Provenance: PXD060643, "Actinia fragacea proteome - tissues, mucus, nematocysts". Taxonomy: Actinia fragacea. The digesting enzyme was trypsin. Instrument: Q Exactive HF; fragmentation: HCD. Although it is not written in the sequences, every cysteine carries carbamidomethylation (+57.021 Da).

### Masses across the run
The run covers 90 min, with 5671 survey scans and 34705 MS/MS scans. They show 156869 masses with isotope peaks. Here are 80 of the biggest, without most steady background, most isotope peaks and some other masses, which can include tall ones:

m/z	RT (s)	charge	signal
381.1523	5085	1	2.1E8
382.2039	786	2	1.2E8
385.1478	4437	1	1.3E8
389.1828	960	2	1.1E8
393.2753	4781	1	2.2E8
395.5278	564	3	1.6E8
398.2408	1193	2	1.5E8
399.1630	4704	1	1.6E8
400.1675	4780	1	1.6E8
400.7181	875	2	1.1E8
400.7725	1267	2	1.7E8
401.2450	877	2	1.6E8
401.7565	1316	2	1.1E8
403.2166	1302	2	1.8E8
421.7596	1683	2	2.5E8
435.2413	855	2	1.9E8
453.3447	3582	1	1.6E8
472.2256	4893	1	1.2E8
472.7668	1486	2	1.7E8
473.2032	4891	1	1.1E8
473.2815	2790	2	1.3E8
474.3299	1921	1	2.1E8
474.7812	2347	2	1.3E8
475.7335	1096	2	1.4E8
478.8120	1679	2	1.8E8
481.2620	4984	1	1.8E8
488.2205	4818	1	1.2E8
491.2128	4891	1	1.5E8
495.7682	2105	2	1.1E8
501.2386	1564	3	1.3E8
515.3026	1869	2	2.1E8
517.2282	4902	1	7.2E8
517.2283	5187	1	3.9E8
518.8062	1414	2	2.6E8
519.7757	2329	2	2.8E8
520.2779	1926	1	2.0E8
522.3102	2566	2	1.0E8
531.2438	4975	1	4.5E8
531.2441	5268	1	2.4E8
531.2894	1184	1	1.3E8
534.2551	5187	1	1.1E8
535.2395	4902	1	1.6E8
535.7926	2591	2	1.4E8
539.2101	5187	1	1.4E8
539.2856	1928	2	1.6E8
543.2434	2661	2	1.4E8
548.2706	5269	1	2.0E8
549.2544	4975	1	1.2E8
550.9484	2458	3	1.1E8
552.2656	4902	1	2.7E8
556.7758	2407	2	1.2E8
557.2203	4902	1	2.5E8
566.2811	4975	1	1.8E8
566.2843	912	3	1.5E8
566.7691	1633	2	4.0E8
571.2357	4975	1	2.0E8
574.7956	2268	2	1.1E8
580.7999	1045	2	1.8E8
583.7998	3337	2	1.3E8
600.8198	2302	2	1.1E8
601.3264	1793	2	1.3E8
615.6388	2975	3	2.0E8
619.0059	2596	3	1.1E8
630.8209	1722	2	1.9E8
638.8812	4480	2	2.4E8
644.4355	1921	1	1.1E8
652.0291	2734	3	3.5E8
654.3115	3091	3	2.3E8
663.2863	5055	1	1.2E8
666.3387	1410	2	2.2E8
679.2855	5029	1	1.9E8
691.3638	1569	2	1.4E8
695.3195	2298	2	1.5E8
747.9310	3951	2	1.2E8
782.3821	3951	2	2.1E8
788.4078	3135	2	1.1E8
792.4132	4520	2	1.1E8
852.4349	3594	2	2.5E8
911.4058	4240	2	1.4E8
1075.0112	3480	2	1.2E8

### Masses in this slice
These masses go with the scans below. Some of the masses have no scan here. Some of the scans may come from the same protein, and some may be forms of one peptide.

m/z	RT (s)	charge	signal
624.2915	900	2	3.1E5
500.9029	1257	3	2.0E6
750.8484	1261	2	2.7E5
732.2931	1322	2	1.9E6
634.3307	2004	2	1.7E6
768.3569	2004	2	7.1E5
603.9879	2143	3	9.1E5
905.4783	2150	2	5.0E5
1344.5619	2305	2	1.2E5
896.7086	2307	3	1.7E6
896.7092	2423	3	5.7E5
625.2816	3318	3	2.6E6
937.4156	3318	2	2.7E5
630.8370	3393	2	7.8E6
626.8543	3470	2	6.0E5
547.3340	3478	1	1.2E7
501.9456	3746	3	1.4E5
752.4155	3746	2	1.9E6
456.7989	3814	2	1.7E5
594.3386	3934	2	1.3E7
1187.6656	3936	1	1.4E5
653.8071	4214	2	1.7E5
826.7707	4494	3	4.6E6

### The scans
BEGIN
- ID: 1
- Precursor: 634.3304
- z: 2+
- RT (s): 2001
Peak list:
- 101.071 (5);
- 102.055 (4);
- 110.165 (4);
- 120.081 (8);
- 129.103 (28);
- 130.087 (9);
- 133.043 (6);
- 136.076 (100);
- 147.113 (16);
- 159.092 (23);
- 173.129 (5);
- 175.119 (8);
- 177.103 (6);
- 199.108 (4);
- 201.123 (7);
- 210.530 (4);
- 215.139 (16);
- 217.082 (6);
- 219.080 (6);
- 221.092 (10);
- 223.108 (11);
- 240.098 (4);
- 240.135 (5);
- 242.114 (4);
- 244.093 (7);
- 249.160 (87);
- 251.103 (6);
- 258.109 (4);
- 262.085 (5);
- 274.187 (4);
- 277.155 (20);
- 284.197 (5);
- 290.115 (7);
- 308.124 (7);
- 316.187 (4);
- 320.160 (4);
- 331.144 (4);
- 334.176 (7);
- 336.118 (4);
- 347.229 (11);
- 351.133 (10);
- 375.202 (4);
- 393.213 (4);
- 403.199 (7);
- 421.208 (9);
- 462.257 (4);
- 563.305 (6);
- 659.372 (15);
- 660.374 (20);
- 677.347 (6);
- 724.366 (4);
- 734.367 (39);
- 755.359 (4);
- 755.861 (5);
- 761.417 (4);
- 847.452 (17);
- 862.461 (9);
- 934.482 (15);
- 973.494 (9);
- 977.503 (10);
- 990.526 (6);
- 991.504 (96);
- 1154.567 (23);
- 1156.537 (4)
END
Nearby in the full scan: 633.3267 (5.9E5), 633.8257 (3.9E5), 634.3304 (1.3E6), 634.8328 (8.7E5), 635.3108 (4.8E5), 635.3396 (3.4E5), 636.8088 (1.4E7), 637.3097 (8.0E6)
Possible peptides:
* IYGSLGNTDSIK	0.99
From: Lipoxygenase homology domain-containing protein 1-like (LOC116288379, A0A6P8HEM2, Actinia tenebrosa)
Explained peaks: 129.103 (y_1-H2O) | 130.087 (y_1-NH3) | 136.076 (immonium Y) | 147.113 (y_1) | 173.129 (SL-CO internal) | 201.123 (SL internal) | 217.082 (TD internal) | 221.092 (YG internal) | 249.160 (a_2) | 277.155 (b_2) | 290.115 (YGS-H2O internal) | 308.124 (YGS internal) | 334.176 (b_3) | 347.229 (y_3) | 393.213 (a_4) | 403.199 (b_4-H2O) | 421.208 (b_4) | 462.257 (y_4) | 563.305 (y_5) | 677.347 (y_6) | 734.367 (y_7) | 847.452 (y_8) | 934.482 (y_9) | 973.494 (y_10-H2O) | 991.504 (y_10) | 1154.567 (y_11)

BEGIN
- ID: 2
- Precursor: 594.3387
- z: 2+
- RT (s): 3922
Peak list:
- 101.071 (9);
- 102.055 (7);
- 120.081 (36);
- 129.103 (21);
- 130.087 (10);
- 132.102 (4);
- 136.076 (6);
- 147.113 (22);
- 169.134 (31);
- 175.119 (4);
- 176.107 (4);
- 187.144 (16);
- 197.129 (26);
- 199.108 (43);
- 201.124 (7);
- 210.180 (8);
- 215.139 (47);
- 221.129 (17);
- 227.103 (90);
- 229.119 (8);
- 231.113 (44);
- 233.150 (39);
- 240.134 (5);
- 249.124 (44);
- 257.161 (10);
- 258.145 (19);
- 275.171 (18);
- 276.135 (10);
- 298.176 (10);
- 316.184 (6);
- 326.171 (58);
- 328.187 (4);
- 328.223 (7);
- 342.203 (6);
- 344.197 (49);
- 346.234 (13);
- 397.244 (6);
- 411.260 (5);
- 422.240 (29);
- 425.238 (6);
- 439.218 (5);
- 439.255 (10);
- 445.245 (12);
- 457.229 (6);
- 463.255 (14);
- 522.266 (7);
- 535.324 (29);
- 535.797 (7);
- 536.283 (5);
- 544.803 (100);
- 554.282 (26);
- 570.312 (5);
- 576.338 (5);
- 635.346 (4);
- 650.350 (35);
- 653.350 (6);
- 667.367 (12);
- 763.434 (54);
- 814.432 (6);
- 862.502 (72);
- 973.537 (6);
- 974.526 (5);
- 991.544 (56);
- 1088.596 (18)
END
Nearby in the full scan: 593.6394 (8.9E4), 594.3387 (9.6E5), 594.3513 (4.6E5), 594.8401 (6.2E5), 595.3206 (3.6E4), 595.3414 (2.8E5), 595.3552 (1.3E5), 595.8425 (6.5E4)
Possible peptides:
* VPEVLDIFQK	0.99
From: Actin-depolymerizing factor 3-like (LOC116290673, A0A6P8HLX2, Actinia tenebrosa)
Explained peaks: 101.071 (immonium Q) | 102.055 (immonium E) | 120.081 (immonium F) | 129.103 (y_1-H2O) | 130.087 (y_1-NH3) | 147.113 (y_1) | 169.134 (a_2) | 197.129 (b_2) | 199.108 (PE-CO internal) | 201.124 (EV-CO internal) | 227.103 (PE internal) | 229.119 (EV internal) | 257.161 (y_2-H2O) | 258.145 (y_2-NH3) | 275.171 (y_2) | 276.135 (FQ internal) | 298.176 (a_3) | 326.171 (b_3) | 328.187 (VLD internal) | 342.203 (EVL internal) | 397.244 (a_4) | 422.240 (y_3) | 425.238 (b_4) | 439.255 (PEVL internal) | 457.229 (EVLD internal) | 535.324 (y_4) | 535.797 (y_9-H2O²⁺) | 544.803 (y_9²⁺) | 554.282 (PEVLD internal) | 635.346 (b_6-H2O) | 650.350 (y_5) | 653.350 (b_6) | 667.367 (PEVLDI internal) | 763.434 (y_6) | 862.502 (y_7) | 973.537 (y_8-H2O) | 974.526 (y_8-NH3) | 991.544 (y_8) | 1088.596 (y_9)

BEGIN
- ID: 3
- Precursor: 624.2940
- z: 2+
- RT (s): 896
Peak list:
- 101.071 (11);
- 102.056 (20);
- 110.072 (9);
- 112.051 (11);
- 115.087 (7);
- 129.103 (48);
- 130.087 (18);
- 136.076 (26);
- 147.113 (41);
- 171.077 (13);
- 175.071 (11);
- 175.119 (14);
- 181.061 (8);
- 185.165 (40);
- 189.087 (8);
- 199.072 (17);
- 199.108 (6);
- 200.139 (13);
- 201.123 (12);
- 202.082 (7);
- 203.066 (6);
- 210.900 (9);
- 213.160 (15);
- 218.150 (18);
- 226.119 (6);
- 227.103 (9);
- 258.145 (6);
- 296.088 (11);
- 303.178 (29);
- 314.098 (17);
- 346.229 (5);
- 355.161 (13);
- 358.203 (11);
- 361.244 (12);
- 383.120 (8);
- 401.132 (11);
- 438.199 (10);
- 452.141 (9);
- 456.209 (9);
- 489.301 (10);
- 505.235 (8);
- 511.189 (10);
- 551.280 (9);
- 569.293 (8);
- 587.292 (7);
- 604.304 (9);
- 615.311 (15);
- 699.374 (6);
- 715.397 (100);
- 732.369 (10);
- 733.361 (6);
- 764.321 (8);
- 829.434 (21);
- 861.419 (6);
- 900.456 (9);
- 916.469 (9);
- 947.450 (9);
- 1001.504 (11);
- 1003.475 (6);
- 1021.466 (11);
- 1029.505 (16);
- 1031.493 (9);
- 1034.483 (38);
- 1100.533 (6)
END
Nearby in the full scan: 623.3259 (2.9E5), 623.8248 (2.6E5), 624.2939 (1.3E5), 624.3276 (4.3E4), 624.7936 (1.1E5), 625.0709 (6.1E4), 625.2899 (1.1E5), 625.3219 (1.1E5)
Possible peptides:
* ESN[Deamidated]SNPEQTIK	0.99
From: Synaptic functional regulator FMR1-like (LOC116294083, A0A6P8HXS9, Actinia tenebrosa)
Explained peaks: 101.071 (immonium Q) | 102.056 (a_1) | 129.103 (y_1-H2O) | 130.087 (y_1-NH3) | 147.113 (y_1) | 189.087 (a_2) | 199.072 (b_2-H2O) | 314.098 (b_3-H2O) | 355.161 (PEQ internal) | 358.203 (y_6²⁺) | 361.244 (y_3) | 401.132 (b_4-H2O) | 456.209 (PEQT internal) | 489.301 (y_4) | 569.293 (PEQTI internal) | 715.397 (y_6) | 829.434 (y_7) | 916.469 (y_8) | 1031.493 (y_9) | 1100.533 (y_10-H2O)

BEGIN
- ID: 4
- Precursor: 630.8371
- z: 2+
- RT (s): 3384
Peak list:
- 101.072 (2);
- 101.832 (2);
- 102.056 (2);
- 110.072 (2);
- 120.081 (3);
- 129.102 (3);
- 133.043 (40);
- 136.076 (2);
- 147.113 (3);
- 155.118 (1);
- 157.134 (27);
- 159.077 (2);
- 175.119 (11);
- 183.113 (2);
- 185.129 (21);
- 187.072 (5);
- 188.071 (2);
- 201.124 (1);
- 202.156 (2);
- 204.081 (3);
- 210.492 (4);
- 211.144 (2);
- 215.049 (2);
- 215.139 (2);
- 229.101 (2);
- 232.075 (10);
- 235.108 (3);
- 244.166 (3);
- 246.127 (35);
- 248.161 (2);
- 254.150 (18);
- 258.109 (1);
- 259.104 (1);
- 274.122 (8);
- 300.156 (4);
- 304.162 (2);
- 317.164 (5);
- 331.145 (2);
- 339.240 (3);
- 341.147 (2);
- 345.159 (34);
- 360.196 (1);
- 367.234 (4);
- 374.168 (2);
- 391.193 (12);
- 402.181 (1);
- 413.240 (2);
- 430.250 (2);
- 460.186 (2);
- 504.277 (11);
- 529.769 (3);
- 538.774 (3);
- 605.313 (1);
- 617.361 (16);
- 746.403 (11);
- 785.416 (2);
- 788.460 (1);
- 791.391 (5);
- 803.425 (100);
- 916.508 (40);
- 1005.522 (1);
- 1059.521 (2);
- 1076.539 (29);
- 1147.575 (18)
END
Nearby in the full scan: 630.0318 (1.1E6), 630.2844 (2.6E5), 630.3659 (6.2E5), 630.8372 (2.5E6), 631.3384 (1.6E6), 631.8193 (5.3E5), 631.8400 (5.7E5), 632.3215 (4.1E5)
Possible peptides:
* IACIGELLSER	0.99
From: Triosephosphate isomerase (LOC116304410, A0A6P8IS64, Actinia tenebrosa)
Explained peaks: 102.056 (immonium E) | 133.043 (immonium C(cam)) | 157.134 (a_2) | 159.077 (GE-CO internal) | 175.119 (y_1) | 183.113 (LS-H2O internal) | 185.129 (b_2) | 187.072 (GE internal) | 201.124 (LS internal) | 204.081 (AC-CO internal) | 232.075 (AC internal) | 246.127 (CI-CO internal) | 274.122 (CI internal) | 300.156 (IGE internal) | 304.162 (y_2) | 317.164 (a_3) | 331.145 (CIG internal) | 345.159 (b_3) | 374.168 (y_3-NH3) | 391.193 (y_3) | 402.181 (ACIG internal) | 413.240 (IGEL internal) | 460.186 (CIGE internal) | 504.277 (y_4) | 529.769 (y_9-H2O²⁺) | 538.774 (y_9²⁺) | 617.361 (y_5) | 746.403 (y_6) | 785.416 (y_7-H2O) | 803.425 (y_7) | 916.508 (y_8) | 1059.521 (y_9-NH3) | 1076.539 (y_9) | 1147.575 (y_10)

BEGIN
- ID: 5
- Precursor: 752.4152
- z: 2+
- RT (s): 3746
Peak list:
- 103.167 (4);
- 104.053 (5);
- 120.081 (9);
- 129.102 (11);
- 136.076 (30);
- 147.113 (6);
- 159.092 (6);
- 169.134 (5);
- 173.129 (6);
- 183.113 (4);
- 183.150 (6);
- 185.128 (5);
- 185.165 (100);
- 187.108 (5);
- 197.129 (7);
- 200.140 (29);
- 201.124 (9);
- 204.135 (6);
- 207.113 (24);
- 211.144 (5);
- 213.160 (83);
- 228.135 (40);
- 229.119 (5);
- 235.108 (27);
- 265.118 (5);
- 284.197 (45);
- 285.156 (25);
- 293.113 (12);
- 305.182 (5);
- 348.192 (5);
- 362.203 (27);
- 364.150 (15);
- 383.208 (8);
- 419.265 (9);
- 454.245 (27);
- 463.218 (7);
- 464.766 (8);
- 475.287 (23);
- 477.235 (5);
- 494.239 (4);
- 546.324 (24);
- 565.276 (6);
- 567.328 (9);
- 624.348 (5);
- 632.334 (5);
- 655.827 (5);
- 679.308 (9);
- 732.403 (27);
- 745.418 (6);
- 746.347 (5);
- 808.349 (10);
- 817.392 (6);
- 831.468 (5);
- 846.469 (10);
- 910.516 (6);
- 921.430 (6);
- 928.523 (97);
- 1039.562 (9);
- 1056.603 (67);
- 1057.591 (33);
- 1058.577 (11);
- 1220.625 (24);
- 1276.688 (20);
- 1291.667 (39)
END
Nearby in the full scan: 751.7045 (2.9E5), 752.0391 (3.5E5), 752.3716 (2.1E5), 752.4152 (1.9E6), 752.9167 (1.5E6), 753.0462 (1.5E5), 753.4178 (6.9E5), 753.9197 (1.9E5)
Possible peptides:
* VIAYEPVWAIGTGK	0.99
From: Triosephosphate isomerase (LOC116304410, A0A6P8IS64, Actinia tenebrosa)
Explained peaks: 129.102 (y_1-H2O) | 136.076 (immonium Y) | 147.113 (y_1) | 159.092 (immonium W) | 169.134 (PV-CO internal) | 185.128 (IA internal) | 185.165 (a_2) | 187.108 (y_2-NH3) | 197.129 (PV internal) | 204.135 (y_2) | 207.113 (AY-CO internal) | 213.160 (b_2) | 235.108 (AY internal) | 265.118 (YE-CO internal) | 284.197 (b_3) | 293.113 (YE internal) | 305.182 (y_3) | 348.192 (IAY internal) | 362.203 (y_4) | 364.150 (AYE internal) | 383.208 (PVW internal) | 454.245 (PVWA internal) | 464.766 (y_9²⁺) | 475.287 (y_5) | 477.235 (IAYE internal) | 546.324 (y_6) | 567.328 (PVWAI internal) | 624.348 (PVWAIG internal) | 732.403 (y_7) | 831.468 (y_8) | 910.516 (y_9-H2O) | 928.523 (y_9) | 1039.562 (y_10-H2O) | 1220.625 (y_11) | 1291.667 (y_12)

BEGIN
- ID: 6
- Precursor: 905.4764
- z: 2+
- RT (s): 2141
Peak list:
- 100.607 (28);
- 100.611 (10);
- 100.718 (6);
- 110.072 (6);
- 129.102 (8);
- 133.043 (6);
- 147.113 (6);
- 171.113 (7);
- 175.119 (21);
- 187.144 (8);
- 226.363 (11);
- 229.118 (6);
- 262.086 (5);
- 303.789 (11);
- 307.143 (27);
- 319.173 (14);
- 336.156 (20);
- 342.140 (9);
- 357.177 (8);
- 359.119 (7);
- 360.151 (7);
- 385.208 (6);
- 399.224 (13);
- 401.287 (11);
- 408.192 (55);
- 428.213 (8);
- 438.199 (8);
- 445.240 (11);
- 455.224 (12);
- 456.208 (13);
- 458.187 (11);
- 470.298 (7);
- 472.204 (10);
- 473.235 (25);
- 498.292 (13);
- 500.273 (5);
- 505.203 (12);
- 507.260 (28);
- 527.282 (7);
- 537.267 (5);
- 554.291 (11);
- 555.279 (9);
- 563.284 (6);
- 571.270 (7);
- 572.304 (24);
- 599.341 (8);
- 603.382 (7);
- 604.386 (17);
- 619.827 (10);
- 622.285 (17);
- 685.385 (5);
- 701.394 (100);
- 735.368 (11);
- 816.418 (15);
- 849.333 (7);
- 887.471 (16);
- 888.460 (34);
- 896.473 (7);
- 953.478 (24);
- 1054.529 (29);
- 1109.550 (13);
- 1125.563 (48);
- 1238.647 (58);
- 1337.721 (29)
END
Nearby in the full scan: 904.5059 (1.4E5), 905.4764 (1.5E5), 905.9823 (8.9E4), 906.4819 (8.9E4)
Possible peptides:
* SGTNLVIATHDPSVVGSR	0.99
From: Synaptic functional regulator FMR1-like (LOC116294083, A0A6P8HXS9, Actinia tenebrosa)
Explained peaks: 110.072 (immonium H) | 175.119 (y_1) | 319.173 (y_3) | 342.140 (b_4-H2O) | 360.151 (b_4) | 445.240 (a_5) | 455.224 (b_5-H2O) | 456.208 (b_5-NH3) | 473.235 (b_5) | 527.282 (PSVVGS internal) | 554.291 (b_6-H2O) | 555.279 (b_11²⁺) | 563.284 (y_11²⁺) | 572.304 (b_6) | 619.827 (y_12²⁺) | 685.385 (b_7) | 701.394 (y_7) | 816.418 (y_8) | 896.473 (prec-H2O²⁺) | 953.478 (y_9) | 1054.529 (y_10) | 1109.550 (b_11) | 1125.563 (y_11) | 1238.647 (y_12) | 1337.721 (y_13)

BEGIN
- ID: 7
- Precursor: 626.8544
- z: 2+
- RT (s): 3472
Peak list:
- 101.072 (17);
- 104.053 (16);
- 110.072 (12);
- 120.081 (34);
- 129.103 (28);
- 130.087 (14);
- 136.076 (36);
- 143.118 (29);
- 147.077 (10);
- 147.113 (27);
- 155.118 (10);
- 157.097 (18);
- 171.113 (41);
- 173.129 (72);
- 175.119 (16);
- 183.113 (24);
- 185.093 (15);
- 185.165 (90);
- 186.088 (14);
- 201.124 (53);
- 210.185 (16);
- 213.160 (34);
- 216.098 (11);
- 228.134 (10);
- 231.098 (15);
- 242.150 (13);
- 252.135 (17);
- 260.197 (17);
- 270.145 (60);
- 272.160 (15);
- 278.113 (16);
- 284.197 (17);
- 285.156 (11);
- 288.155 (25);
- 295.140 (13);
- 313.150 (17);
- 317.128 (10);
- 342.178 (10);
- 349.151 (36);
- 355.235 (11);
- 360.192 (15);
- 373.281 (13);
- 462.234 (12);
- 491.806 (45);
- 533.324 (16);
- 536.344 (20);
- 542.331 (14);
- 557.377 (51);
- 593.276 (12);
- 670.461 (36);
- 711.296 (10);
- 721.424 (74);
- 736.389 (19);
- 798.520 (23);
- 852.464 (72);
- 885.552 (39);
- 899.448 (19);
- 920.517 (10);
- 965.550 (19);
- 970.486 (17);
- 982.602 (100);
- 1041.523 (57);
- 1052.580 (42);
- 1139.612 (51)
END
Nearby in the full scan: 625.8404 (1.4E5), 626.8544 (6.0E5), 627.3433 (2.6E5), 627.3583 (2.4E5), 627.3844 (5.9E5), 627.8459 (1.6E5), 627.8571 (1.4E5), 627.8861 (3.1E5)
Possible peptides:
* ISSLMGQYLLK	0.99
From: Protein ZNRD2-like (LOC116297032, A0A6P8I0G7, Actinia tenebrosa)
Explained peaks: 101.072 (immonium Q) | 104.053 (immonium M) | 129.103 (y_1-H2O) | 130.087 (y_1-NH3) | 136.076 (immonium Y) | 147.113 (y_1) | 173.129 (a_2) | 183.113 (b_2-H2O) | 201.124 (b_2) | 260.197 (y_2) | 270.145 (b_3-H2O) | 288.155 (b_3) | 317.128 (MGQ internal) | 349.151 (GQY internal) | 373.281 (y_3) | 462.234 (GQYL internal) | 536.344 (y_4) | 721.424 (y_6) | 852.464 (y_7) | 965.550 (y_8) | 1052.580 (y_9) | 1139.612 (y_10)

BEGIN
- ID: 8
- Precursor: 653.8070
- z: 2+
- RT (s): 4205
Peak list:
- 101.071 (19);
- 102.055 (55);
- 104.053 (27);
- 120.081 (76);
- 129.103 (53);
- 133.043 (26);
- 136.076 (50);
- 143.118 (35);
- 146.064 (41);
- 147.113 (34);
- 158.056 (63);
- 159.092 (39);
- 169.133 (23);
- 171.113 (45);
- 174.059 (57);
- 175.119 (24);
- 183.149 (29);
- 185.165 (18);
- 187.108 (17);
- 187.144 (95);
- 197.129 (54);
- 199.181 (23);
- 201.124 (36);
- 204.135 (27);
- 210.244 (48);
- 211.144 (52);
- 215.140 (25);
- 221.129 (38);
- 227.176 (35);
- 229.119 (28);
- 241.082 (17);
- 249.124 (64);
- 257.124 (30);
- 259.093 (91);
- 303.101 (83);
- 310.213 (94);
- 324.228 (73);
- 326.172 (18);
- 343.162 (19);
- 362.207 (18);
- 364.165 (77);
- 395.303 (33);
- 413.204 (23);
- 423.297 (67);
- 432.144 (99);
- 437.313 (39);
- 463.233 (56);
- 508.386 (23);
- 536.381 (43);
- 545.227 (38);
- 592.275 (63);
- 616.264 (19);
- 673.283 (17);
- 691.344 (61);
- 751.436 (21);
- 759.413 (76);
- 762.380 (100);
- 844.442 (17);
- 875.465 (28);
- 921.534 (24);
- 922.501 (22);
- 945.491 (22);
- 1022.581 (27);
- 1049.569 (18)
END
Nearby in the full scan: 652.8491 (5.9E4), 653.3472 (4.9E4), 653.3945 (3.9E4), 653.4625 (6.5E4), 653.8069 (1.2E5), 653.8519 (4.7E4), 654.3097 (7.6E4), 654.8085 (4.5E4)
Possible peptides:
* [Acetyl]-MEELAVEVCGK	0.99
From: Synaptic functional regulator FMR1-like (LOC116294083, A0A6P8HXS9, Actinia tenebrosa)
Explained peaks: 102.055 (immonium E) | 104.053 (immonium M) | 129.103 (y_1-H2O) | 133.043 (immonium C(cam)) | 146.064 (a_1) | 147.113 (y_1) | 174.059 (b_1) | 187.108 (y_2-NH3) | 204.135 (y_2) | 303.101 (b_2) | 364.165 (y_3) | 432.144 (b_3) | 463.233 (y_4) | 545.227 (b_4) | 592.275 (y_5) | 616.264 (b_5) | 691.344 (y_6) | 762.380 (y_7) | 875.465 (y_8)

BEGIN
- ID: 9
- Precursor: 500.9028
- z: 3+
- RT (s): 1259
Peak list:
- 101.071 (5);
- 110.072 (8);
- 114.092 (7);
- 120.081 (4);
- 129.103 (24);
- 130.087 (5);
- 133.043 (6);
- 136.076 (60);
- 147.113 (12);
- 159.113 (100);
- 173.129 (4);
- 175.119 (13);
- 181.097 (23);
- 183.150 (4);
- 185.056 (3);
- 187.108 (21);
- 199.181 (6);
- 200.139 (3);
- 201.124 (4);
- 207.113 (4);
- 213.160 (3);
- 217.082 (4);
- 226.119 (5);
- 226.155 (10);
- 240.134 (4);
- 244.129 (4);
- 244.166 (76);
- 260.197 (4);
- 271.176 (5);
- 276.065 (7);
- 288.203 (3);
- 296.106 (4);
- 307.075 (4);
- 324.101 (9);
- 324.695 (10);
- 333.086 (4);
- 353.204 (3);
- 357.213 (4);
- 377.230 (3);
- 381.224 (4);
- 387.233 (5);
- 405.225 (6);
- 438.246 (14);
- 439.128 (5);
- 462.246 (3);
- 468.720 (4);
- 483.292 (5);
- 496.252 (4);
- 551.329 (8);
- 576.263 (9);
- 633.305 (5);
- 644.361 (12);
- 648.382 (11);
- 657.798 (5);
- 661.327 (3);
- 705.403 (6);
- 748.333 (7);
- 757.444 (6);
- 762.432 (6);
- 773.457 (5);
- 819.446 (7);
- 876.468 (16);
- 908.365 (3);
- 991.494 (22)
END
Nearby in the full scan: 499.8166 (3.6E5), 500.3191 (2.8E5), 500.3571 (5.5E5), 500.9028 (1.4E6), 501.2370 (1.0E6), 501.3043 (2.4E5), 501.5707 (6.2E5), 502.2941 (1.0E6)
Possible peptides:
* SVYCDGGGGPLGHPK	0.99
From: NADH dehydrogenase [ubiquinone] iron-sulfur protein 6, mitochondrial (LOC116296604, A0A6P8I700, Actinia tenebrosa)
Explained peaks: 110.072 (immonium H) | 129.103 (y_1-H2O) | 130.087 (y_1-NH3) | 133.043 (immonium C(cam)) | 136.076 (immonium Y) | 147.113 (y_1) | 159.113 (a_2) | 187.108 (b_2) | 226.155 (y_2-H2O) | 244.166 (y_2) | 276.065 (CD internal) | 296.106 (YC-CO internal) | 324.101 (YC internal) | 324.695 (y_6²⁺) | 333.086 (CDG internal) | 353.204 (y_7²⁺) | 381.224 (y_3) | 405.225 (PLGH internal) | 438.246 (y_4) | 439.128 (YCD internal) | 496.252 (y_11²⁺) | 551.329 (y_5) | 576.263 (y_12²⁺) | 648.382 (y_6) | 657.798 (y_13²⁺) | 705.403 (y_7) | 762.432 (y_8) | 819.446 (y_9) | 876.468 (y_10) | 991.494 (y_11)

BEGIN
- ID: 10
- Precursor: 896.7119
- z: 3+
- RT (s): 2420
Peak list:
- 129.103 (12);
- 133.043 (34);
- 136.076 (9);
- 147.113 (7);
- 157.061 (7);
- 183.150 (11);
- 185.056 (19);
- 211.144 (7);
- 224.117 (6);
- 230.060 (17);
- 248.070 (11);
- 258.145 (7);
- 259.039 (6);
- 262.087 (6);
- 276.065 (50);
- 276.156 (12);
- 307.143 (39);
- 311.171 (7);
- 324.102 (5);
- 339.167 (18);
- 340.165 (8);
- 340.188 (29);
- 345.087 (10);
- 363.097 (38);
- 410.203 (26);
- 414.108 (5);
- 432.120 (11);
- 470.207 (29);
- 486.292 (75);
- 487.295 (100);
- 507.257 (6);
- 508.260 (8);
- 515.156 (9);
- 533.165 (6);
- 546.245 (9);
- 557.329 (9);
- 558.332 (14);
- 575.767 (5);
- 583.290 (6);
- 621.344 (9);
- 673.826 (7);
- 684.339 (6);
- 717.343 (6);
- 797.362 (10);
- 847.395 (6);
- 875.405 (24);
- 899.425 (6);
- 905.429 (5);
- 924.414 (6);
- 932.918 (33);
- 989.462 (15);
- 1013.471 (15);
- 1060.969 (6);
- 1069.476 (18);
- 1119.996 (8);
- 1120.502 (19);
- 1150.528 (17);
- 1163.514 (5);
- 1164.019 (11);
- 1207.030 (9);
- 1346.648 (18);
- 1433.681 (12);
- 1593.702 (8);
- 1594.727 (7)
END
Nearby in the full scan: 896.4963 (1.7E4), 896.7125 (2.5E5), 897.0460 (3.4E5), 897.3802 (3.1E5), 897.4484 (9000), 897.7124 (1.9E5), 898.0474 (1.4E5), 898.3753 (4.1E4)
Possible peptides:
* CDSSTCIN[Deamidated]GVCSPVHNTNTLYCK	0.99
From: Neurogenic locus Notch protein-like (LOC116301281, A0A6P8II06, Actinia tenebrosa)
Explained peaks: 129.103 (y_1-H2O) | 133.043 (a_1) | 136.076 (immonium Y) | 147.113 (y_1) | 248.070 (a_2) | 262.087 (TC internal) | 276.065 (b_2) | 307.143 (y_2) | 324.102 (YC internal) | 345.087 (b_3-H2O) | 363.097 (b_3) | 432.120 (b_4-H2O) | 470.207 (y_3) | 533.165 (b_5-H2O) | 575.767 (y_9²⁺) | 583.290 (y_4) | 673.826 (y_11²⁺) | 684.339 (y_5) | 717.343 (y_12²⁺) | 797.362 (y_13²⁺) | 875.405 (y_15²⁺) | 899.425 (y_7) | 924.414 (y_16-NH3²⁺) | 932.918 (y_16²⁺) | 989.462 (y_17²⁺) | 1013.471 (y_8) | 1060.969 (y_18-NH3²⁺) | 1069.476 (y_18²⁺) | 1119.996 (y_19²⁺) | 1120.502 (y_19²⁺ M+1) | 1150.528 (y_9) | 1163.514 (y_20²⁺) | 1164.019 (y_20²⁺ M+1) | 1207.030 (y_21²⁺) | 1346.648 (y_11) | 1433.681 (y_12) | 1593.702 (y_13)

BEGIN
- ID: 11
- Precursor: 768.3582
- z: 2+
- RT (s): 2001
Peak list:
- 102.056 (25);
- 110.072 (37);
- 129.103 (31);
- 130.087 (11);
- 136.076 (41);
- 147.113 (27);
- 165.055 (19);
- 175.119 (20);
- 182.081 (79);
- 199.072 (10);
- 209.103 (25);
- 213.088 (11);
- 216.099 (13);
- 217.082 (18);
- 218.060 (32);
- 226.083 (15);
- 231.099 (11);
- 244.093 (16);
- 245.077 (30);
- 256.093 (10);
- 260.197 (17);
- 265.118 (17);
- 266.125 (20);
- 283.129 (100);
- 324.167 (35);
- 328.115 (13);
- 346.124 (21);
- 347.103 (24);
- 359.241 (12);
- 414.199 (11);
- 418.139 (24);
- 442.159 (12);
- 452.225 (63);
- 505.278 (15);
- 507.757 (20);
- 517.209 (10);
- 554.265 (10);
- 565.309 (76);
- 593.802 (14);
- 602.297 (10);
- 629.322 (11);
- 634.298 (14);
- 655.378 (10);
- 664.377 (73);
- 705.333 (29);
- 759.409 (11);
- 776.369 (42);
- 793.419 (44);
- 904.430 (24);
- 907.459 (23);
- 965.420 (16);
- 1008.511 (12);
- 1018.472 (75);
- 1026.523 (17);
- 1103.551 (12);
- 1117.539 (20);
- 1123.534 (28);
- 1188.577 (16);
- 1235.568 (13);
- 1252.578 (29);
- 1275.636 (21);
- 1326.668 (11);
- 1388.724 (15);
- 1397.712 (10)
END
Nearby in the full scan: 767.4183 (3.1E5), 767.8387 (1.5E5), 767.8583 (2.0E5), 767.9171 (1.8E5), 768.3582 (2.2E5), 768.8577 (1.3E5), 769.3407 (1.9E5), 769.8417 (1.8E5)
Possible peptides: unidentified

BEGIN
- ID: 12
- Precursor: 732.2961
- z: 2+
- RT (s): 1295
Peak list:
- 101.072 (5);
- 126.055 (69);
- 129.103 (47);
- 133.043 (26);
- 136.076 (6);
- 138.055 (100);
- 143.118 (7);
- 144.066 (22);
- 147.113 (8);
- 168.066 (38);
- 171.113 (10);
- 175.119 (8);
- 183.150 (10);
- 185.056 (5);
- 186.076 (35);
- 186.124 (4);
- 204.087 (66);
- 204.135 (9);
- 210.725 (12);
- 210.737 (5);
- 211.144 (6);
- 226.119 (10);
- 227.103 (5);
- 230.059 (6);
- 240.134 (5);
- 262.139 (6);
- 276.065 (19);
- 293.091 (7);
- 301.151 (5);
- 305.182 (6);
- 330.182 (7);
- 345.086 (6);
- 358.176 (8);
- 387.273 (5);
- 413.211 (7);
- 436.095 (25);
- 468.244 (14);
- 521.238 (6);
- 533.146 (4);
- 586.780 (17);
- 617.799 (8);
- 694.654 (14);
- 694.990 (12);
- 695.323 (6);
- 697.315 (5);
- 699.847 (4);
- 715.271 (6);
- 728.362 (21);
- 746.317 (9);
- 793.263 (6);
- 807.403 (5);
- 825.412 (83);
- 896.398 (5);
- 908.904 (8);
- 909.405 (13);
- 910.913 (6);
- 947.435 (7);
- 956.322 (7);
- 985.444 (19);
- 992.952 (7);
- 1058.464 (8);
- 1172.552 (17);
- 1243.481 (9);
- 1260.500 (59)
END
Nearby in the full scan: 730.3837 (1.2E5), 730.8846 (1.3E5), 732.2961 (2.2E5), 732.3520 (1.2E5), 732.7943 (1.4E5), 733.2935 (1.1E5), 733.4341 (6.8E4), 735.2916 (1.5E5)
Possible peptides:
* CDCPPYYT[Glycan:O-HexNAc1]GK	0.90
From: Neurogenic locus Notch protein-like (LOC116301281, A0A6P8II06, Actinia tenebrosa)
Explained peaks: 129.103 (y_1-H2O) | 133.043 (a_1) | 136.076 (immonium Y) | 138.055 (HexNAc fragment oxonium) | 144.066 (HexNAc fragment oxonium) | 147.113 (y_1) | 168.066 (HexNAc-2H2O oxonium) | 186.076 (HexNAc-H2O oxonium) | 186.124 (y_2-H2O) | 204.087 (HexNAc oxonium) | 204.135 (y_2) | 276.065 (b_2) | 305.182 (y_3) | 358.176 (PPY internal) | 413.211 (y_7²⁺) | 436.095 (b_3) | 468.244 (y_4) | 521.238 (PPYY internal) | 533.146 (b_4) | 728.362 (y_6) | 793.263 (b_6) | 807.403 (y_7-H2O) | 825.412 (y_7) | 956.322 (b_7) | 985.444 (y_8) | 1260.500 (Y0)

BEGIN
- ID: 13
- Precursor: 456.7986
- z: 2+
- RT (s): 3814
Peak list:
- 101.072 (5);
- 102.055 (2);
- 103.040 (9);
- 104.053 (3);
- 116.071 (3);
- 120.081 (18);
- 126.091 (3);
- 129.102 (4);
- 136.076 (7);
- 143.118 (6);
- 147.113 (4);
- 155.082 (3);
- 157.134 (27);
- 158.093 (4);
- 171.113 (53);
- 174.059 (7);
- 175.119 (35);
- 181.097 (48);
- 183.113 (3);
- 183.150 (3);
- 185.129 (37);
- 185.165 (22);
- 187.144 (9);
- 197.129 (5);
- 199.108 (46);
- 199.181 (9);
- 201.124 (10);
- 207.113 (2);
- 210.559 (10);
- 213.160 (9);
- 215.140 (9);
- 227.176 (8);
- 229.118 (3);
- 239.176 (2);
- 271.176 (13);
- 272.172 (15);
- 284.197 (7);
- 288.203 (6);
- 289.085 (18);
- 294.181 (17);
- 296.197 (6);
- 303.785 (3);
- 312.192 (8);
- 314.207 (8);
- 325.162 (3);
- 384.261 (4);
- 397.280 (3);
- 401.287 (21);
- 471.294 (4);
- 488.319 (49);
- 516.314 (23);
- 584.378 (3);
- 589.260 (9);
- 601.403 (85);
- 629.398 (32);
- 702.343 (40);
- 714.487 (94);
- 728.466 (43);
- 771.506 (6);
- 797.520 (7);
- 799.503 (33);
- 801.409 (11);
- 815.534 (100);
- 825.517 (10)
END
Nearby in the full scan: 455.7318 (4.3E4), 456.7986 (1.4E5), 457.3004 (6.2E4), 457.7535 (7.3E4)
Possible peptides:
* IAVIDLLR	0.99
From: Poly [ADP-ribose] polymerase (LOC116286293, A0A6P8GYL0, Actinia tenebrosa)
Explained peaks: 157.134 (a_2) | 158.093 (y_1-NH3) | 175.119 (y_1) | 185.129 (b_2) | 271.176 (y_2-NH3) | 284.197 (b_3) | 288.203 (y_2) | 384.261 (y_3-NH3) | 397.280 (b_4) | 401.287 (y_3) | 516.314 (y_4) | 629.398 (y_5) | 728.466 (y_6) | 799.503 (y_7)

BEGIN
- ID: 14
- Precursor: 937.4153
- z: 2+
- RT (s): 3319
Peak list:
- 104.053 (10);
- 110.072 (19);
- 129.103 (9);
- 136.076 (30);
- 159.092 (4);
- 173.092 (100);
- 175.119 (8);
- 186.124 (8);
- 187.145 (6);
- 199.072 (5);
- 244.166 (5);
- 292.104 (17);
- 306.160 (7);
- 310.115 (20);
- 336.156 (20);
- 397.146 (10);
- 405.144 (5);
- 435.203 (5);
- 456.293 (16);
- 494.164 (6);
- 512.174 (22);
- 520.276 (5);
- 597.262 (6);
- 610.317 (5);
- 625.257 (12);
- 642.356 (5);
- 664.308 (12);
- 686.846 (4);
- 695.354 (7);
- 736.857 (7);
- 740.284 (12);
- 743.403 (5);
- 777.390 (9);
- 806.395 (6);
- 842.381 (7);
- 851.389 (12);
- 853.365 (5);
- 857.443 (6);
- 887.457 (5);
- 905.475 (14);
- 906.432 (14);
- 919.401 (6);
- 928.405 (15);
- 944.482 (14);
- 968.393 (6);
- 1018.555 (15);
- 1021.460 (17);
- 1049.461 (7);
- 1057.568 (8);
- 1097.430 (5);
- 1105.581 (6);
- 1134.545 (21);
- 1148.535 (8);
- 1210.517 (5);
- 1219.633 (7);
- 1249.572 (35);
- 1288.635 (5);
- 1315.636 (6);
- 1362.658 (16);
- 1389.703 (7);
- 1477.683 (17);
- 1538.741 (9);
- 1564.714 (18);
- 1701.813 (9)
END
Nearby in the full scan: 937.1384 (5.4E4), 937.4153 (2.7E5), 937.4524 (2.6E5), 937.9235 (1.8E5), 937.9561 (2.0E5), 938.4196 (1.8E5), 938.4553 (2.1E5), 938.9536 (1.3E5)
Possible peptides:
* GDHSDIDLDEITQEMR	0.99
From: Actin-depolymerizing factor 3-like (LOC116290673, A0A6P8HLX2, Actinia tenebrosa)
Explained peaks: 104.053 (immonium M) | 110.072 (immonium H) | 175.119 (y_1) | 292.104 (b_3-H2O) | 306.160 (y_2) | 310.115 (b_3) | 397.146 (b_4) | 435.203 (y_3) | 494.164 (b_5-H2O) | 512.174 (b_5) | 597.262 (a_6) | 625.257 (b_6) | 664.308 (y_5) | 740.284 (b_7) | 777.390 (y_6) | 842.381 (y_14-H2O²⁺) | 851.389 (y_14²⁺) | 853.365 (b_8) | 906.432 (y_7) | 928.405 (prec-H2O²⁺) | 968.393 (b_9) | 1021.460 (y_8) | 1097.430 (b_10) | 1134.545 (y_9) | 1210.517 (b_11) | 1249.572 (y_10) | 1362.658 (y_11) | 1477.683 (y_12) | 1564.714 (y_13)

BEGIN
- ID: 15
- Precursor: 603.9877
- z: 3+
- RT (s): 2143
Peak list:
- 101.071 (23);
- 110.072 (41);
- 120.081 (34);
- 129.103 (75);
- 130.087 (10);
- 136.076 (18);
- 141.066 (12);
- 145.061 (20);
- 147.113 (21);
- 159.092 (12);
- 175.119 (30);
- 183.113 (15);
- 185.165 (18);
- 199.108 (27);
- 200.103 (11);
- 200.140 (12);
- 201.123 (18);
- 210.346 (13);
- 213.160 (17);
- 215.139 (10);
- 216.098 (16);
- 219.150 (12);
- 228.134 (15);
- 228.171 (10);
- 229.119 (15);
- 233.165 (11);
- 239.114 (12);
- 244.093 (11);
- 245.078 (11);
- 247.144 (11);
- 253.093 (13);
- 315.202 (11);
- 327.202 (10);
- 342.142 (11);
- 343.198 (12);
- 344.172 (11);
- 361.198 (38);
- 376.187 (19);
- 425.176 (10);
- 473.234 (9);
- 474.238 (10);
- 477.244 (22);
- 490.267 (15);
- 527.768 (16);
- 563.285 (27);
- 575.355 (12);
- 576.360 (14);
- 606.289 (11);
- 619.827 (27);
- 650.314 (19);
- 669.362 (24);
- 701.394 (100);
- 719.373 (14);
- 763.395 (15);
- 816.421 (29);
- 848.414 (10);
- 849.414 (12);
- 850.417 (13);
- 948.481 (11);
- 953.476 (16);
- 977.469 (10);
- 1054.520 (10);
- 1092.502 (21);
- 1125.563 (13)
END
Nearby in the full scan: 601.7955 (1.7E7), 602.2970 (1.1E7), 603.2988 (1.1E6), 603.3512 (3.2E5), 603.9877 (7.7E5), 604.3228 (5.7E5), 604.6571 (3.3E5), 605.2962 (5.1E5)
The same neutral mass as scan 6, in a different charge state and at about the same time. Shared peaks include that scan's y_1, y_7, y_8, y_9, y_10, y_11, y_11²⁺ and y_12²⁺.
Possible peptides:
* SGTNLVIATHDPSVVGSR	0.99
From: Synaptic functional regulator FMR1-like (LOC116294083, A0A6P8HXS9, Actinia tenebrosa)
Explained peaks: 110.072 (immonium H) | 145.061 (b_2) | 175.119 (y_1) | 327.202 (NLV internal) | 342.142 (b_4-H2O) | 343.198 (SVVG internal) | 425.176 (ATHD internal) | 473.234 (b_5) | 477.244 (y_9²⁺) | 527.768 (y_10²⁺) | 563.285 (y_11²⁺) | 619.827 (y_12²⁺) | 669.362 (y_13²⁺) | 701.394 (y_7) | 816.421 (y_8) | 953.476 (y_9) | 1054.520 (y_10) | 1125.563 (y_11)

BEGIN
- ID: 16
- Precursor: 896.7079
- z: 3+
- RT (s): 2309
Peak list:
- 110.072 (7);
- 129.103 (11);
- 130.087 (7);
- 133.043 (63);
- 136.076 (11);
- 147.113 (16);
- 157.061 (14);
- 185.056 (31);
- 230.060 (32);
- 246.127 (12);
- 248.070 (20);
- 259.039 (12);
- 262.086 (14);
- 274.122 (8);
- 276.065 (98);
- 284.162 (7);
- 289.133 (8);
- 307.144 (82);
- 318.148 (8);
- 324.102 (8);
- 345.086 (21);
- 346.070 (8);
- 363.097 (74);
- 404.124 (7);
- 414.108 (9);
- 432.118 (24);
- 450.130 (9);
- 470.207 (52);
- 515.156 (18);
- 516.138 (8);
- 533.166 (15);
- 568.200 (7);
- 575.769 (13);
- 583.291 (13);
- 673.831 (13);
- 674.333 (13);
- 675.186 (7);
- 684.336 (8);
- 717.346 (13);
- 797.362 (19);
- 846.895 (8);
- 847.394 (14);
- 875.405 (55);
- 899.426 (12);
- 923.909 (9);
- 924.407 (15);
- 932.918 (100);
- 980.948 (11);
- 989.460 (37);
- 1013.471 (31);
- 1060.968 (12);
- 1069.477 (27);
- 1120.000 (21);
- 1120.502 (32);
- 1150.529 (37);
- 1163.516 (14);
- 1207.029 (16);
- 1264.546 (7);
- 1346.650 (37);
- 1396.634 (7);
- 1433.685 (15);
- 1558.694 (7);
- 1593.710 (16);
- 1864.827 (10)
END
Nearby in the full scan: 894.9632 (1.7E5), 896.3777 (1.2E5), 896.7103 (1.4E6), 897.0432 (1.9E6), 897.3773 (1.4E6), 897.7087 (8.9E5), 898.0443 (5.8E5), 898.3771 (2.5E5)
Same precursor as scan 10, but 2 min earlier. The peaks in common include that scan's y_13²⁺, y_15²⁺, y_16²⁺, y_17²⁺, y_18²⁺, y_19²⁺, y_20²⁺ and y_21²⁺.
Possible peptides:
* CDSSTCIN[Deamidated]GVCSPVHNTNTLYCK	0.99
From: Neurogenic locus Notch protein-like (LOC116301281, A0A6P8II06, Actinia tenebrosa)
Explained peaks: 110.072 (immonium H) | 129.103 (y_1-H2O) | 130.087 (y_1-NH3) | 133.043 (a_1) | 136.076 (immonium Y) | 147.113 (y_1) | 246.127 (CI-CO internal) | 248.070 (a_2) | 262.086 (TC internal) | 274.122 (CI internal) | 276.065 (b_2) | 284.162 (SPV internal) | 289.133 (y_2-H2O) | 307.144 (y_2) | 324.102 (YC internal) | 345.086 (b_3-H2O) | 363.097 (b_3) | 432.118 (b_4-H2O) | 450.130 (b_4) | 470.207 (y_3) | 533.166 (b_5-H2O) | 575.769 (y_9²⁺) | 583.291 (y_4) | 673.831 (y_11²⁺) | 674.333 (y_11²⁺ M+1) | 684.336 (y_5) | 717.346 (y_12²⁺) | 797.362 (y_13²⁺) | 846.895 (y_14²⁺) | 847.394 (y_14²⁺ M+1) | 875.405 (y_15²⁺) | 899.426 (y_7) | 923.909 (y_16-H2O²⁺) | 924.407 (y_16-NH3²⁺) | 932.918 (y_16²⁺) | 980.948 (y_17-NH3²⁺) | 989.460 (y_17²⁺) | 1013.471 (y_8) | 1060.968 (y_18-NH3²⁺) | 1069.477 (y_18²⁺) | 1120.000 (y_19²⁺) | 1120.502 (y_19²⁺ M+1) | 1150.529 (y_9) | 1163.516 (y_20²⁺) | 1207.029 (y_21²⁺) | 1264.546 (y_22²⁺) | 1346.650 (y_11) | 1433.685 (y_12) | 1593.710 (y_13) | 1864.827 (y_16)

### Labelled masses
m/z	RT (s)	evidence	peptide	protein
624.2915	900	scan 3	ESN[Deamidated]SNPEQTIK	Synaptic functional regulator FMR1-like (A0A6P8HXS9)
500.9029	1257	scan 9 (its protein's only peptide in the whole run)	SVYCDGGGGPLGHPK	NADH dehydrogenase [ubiquinone] iron-sulfur protein 6, mitochondrial (A0A6P8I700) (rests on one peptide)
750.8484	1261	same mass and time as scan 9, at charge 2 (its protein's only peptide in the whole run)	SVYCDGGGGPLGHPK	NADH dehydrogenase [ubiquinone] iron-sulfur protein 6, mitochondrial (A0A6P8I700) (rests on one peptide)
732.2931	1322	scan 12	CDCPPYYT[Glycan:O-HexNAc1]GK	Neurogenic locus Notch protein-like (A0A6P8II06)
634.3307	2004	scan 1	IYGSLGNTDSIK	Lipoxygenase homology domain-containing protein 1-like (A0A6P8HEM2)
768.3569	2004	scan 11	unknown	-
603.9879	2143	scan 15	SGTNLVIATHDPSVVGSR	Synaptic functional regulator FMR1-like (A0A6P8HXS9)
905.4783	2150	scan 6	SGTNLVIATHDPSVVGSR	Synaptic functional regulator FMR1-like (A0A6P8HXS9)
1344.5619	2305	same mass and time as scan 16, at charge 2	CDSSTCIN[Deamidated]GVCSPVHNTNTLYCK	Neurogenic locus Notch protein-like (A0A6P8II06)
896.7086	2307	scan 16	CDSSTCIN[Deamidated]GVCSPVHNTNTLYCK	Neurogenic locus Notch protein-like (A0A6P8II06)
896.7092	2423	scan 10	CDSSTCIN[Deamidated]GVCSPVHNTNTLYCK	Neurogenic locus Notch protein-like (A0A6P8II06)
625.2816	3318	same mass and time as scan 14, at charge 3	GDHSDIDLDEITQEMR	Actin-depolymerizing factor 3-like (A0A6P8HLX2)
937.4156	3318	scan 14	GDHSDIDLDEITQEMR	Actin-depolymerizing factor 3-like (A0A6P8HLX2)
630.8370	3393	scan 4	IACIGELLSER	Triosephosphate isomerase (A0A6P8IS64)
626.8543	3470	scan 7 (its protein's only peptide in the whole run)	ISSLMGQYLLK	Protein ZNRD2-like (A0A6P8I0G7) (rests on one peptide)
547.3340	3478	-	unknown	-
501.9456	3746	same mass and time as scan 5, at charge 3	VIAYEPVWAIGTGK	Triosephosphate isomerase (A0A6P8IS64)
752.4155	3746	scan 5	VIAYEPVWAIGTGK	Triosephosphate isomerase (A0A6P8IS64)
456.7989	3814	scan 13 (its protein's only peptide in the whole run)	IAVIDLLR	Poly [ADP-ribose] polymerase (A0A6P8GYL0) (rests on one peptide)
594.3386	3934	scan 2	VPEVLDIFQK	Actin-depolymerizing factor 3-like (A0A6P8HLX2)
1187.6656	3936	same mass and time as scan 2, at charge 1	VPEVLDIFQK	Actin-depolymerizing factor 3-like (A0A6P8HLX2)
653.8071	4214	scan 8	[Acetyl]-MEELAVEVCGK	Synaptic functional regulator FMR1-like (A0A6P8HXS9)
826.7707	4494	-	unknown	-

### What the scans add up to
- Scans 2 and 14: 2 peptides of Actin-depolymerizing factor 3-like (LOC116290673, A0A6P8HLX2, Actinia tenebrosa). These scans cover residues 9-18 and 125-140 of its 144 residues.
- Scans 3, 6, 8 and 15: 3 peptides of Synaptic functional regulator FMR1-like (LOC116294083, A0A6P8HXS9, Actinia tenebrosa). These scans cover residues 1-11, 399-416 and 666-676 of its 700 residues.
- Scans 4 and 5: 2 peptides of Triosephosphate isomerase (LOC116304410, A0A6P8IS64, Actinia tenebrosa). These scans cover residues 123-133 and 160-173 of its 247 residues.
- Scans 10, 12 and 16: 2 peptides of Neurogenic locus Notch protein-like (LOC116301281, A0A6P8II06, Actinia tenebrosa). These scans cover residues 184-193 and 265-287 of its 532 residues.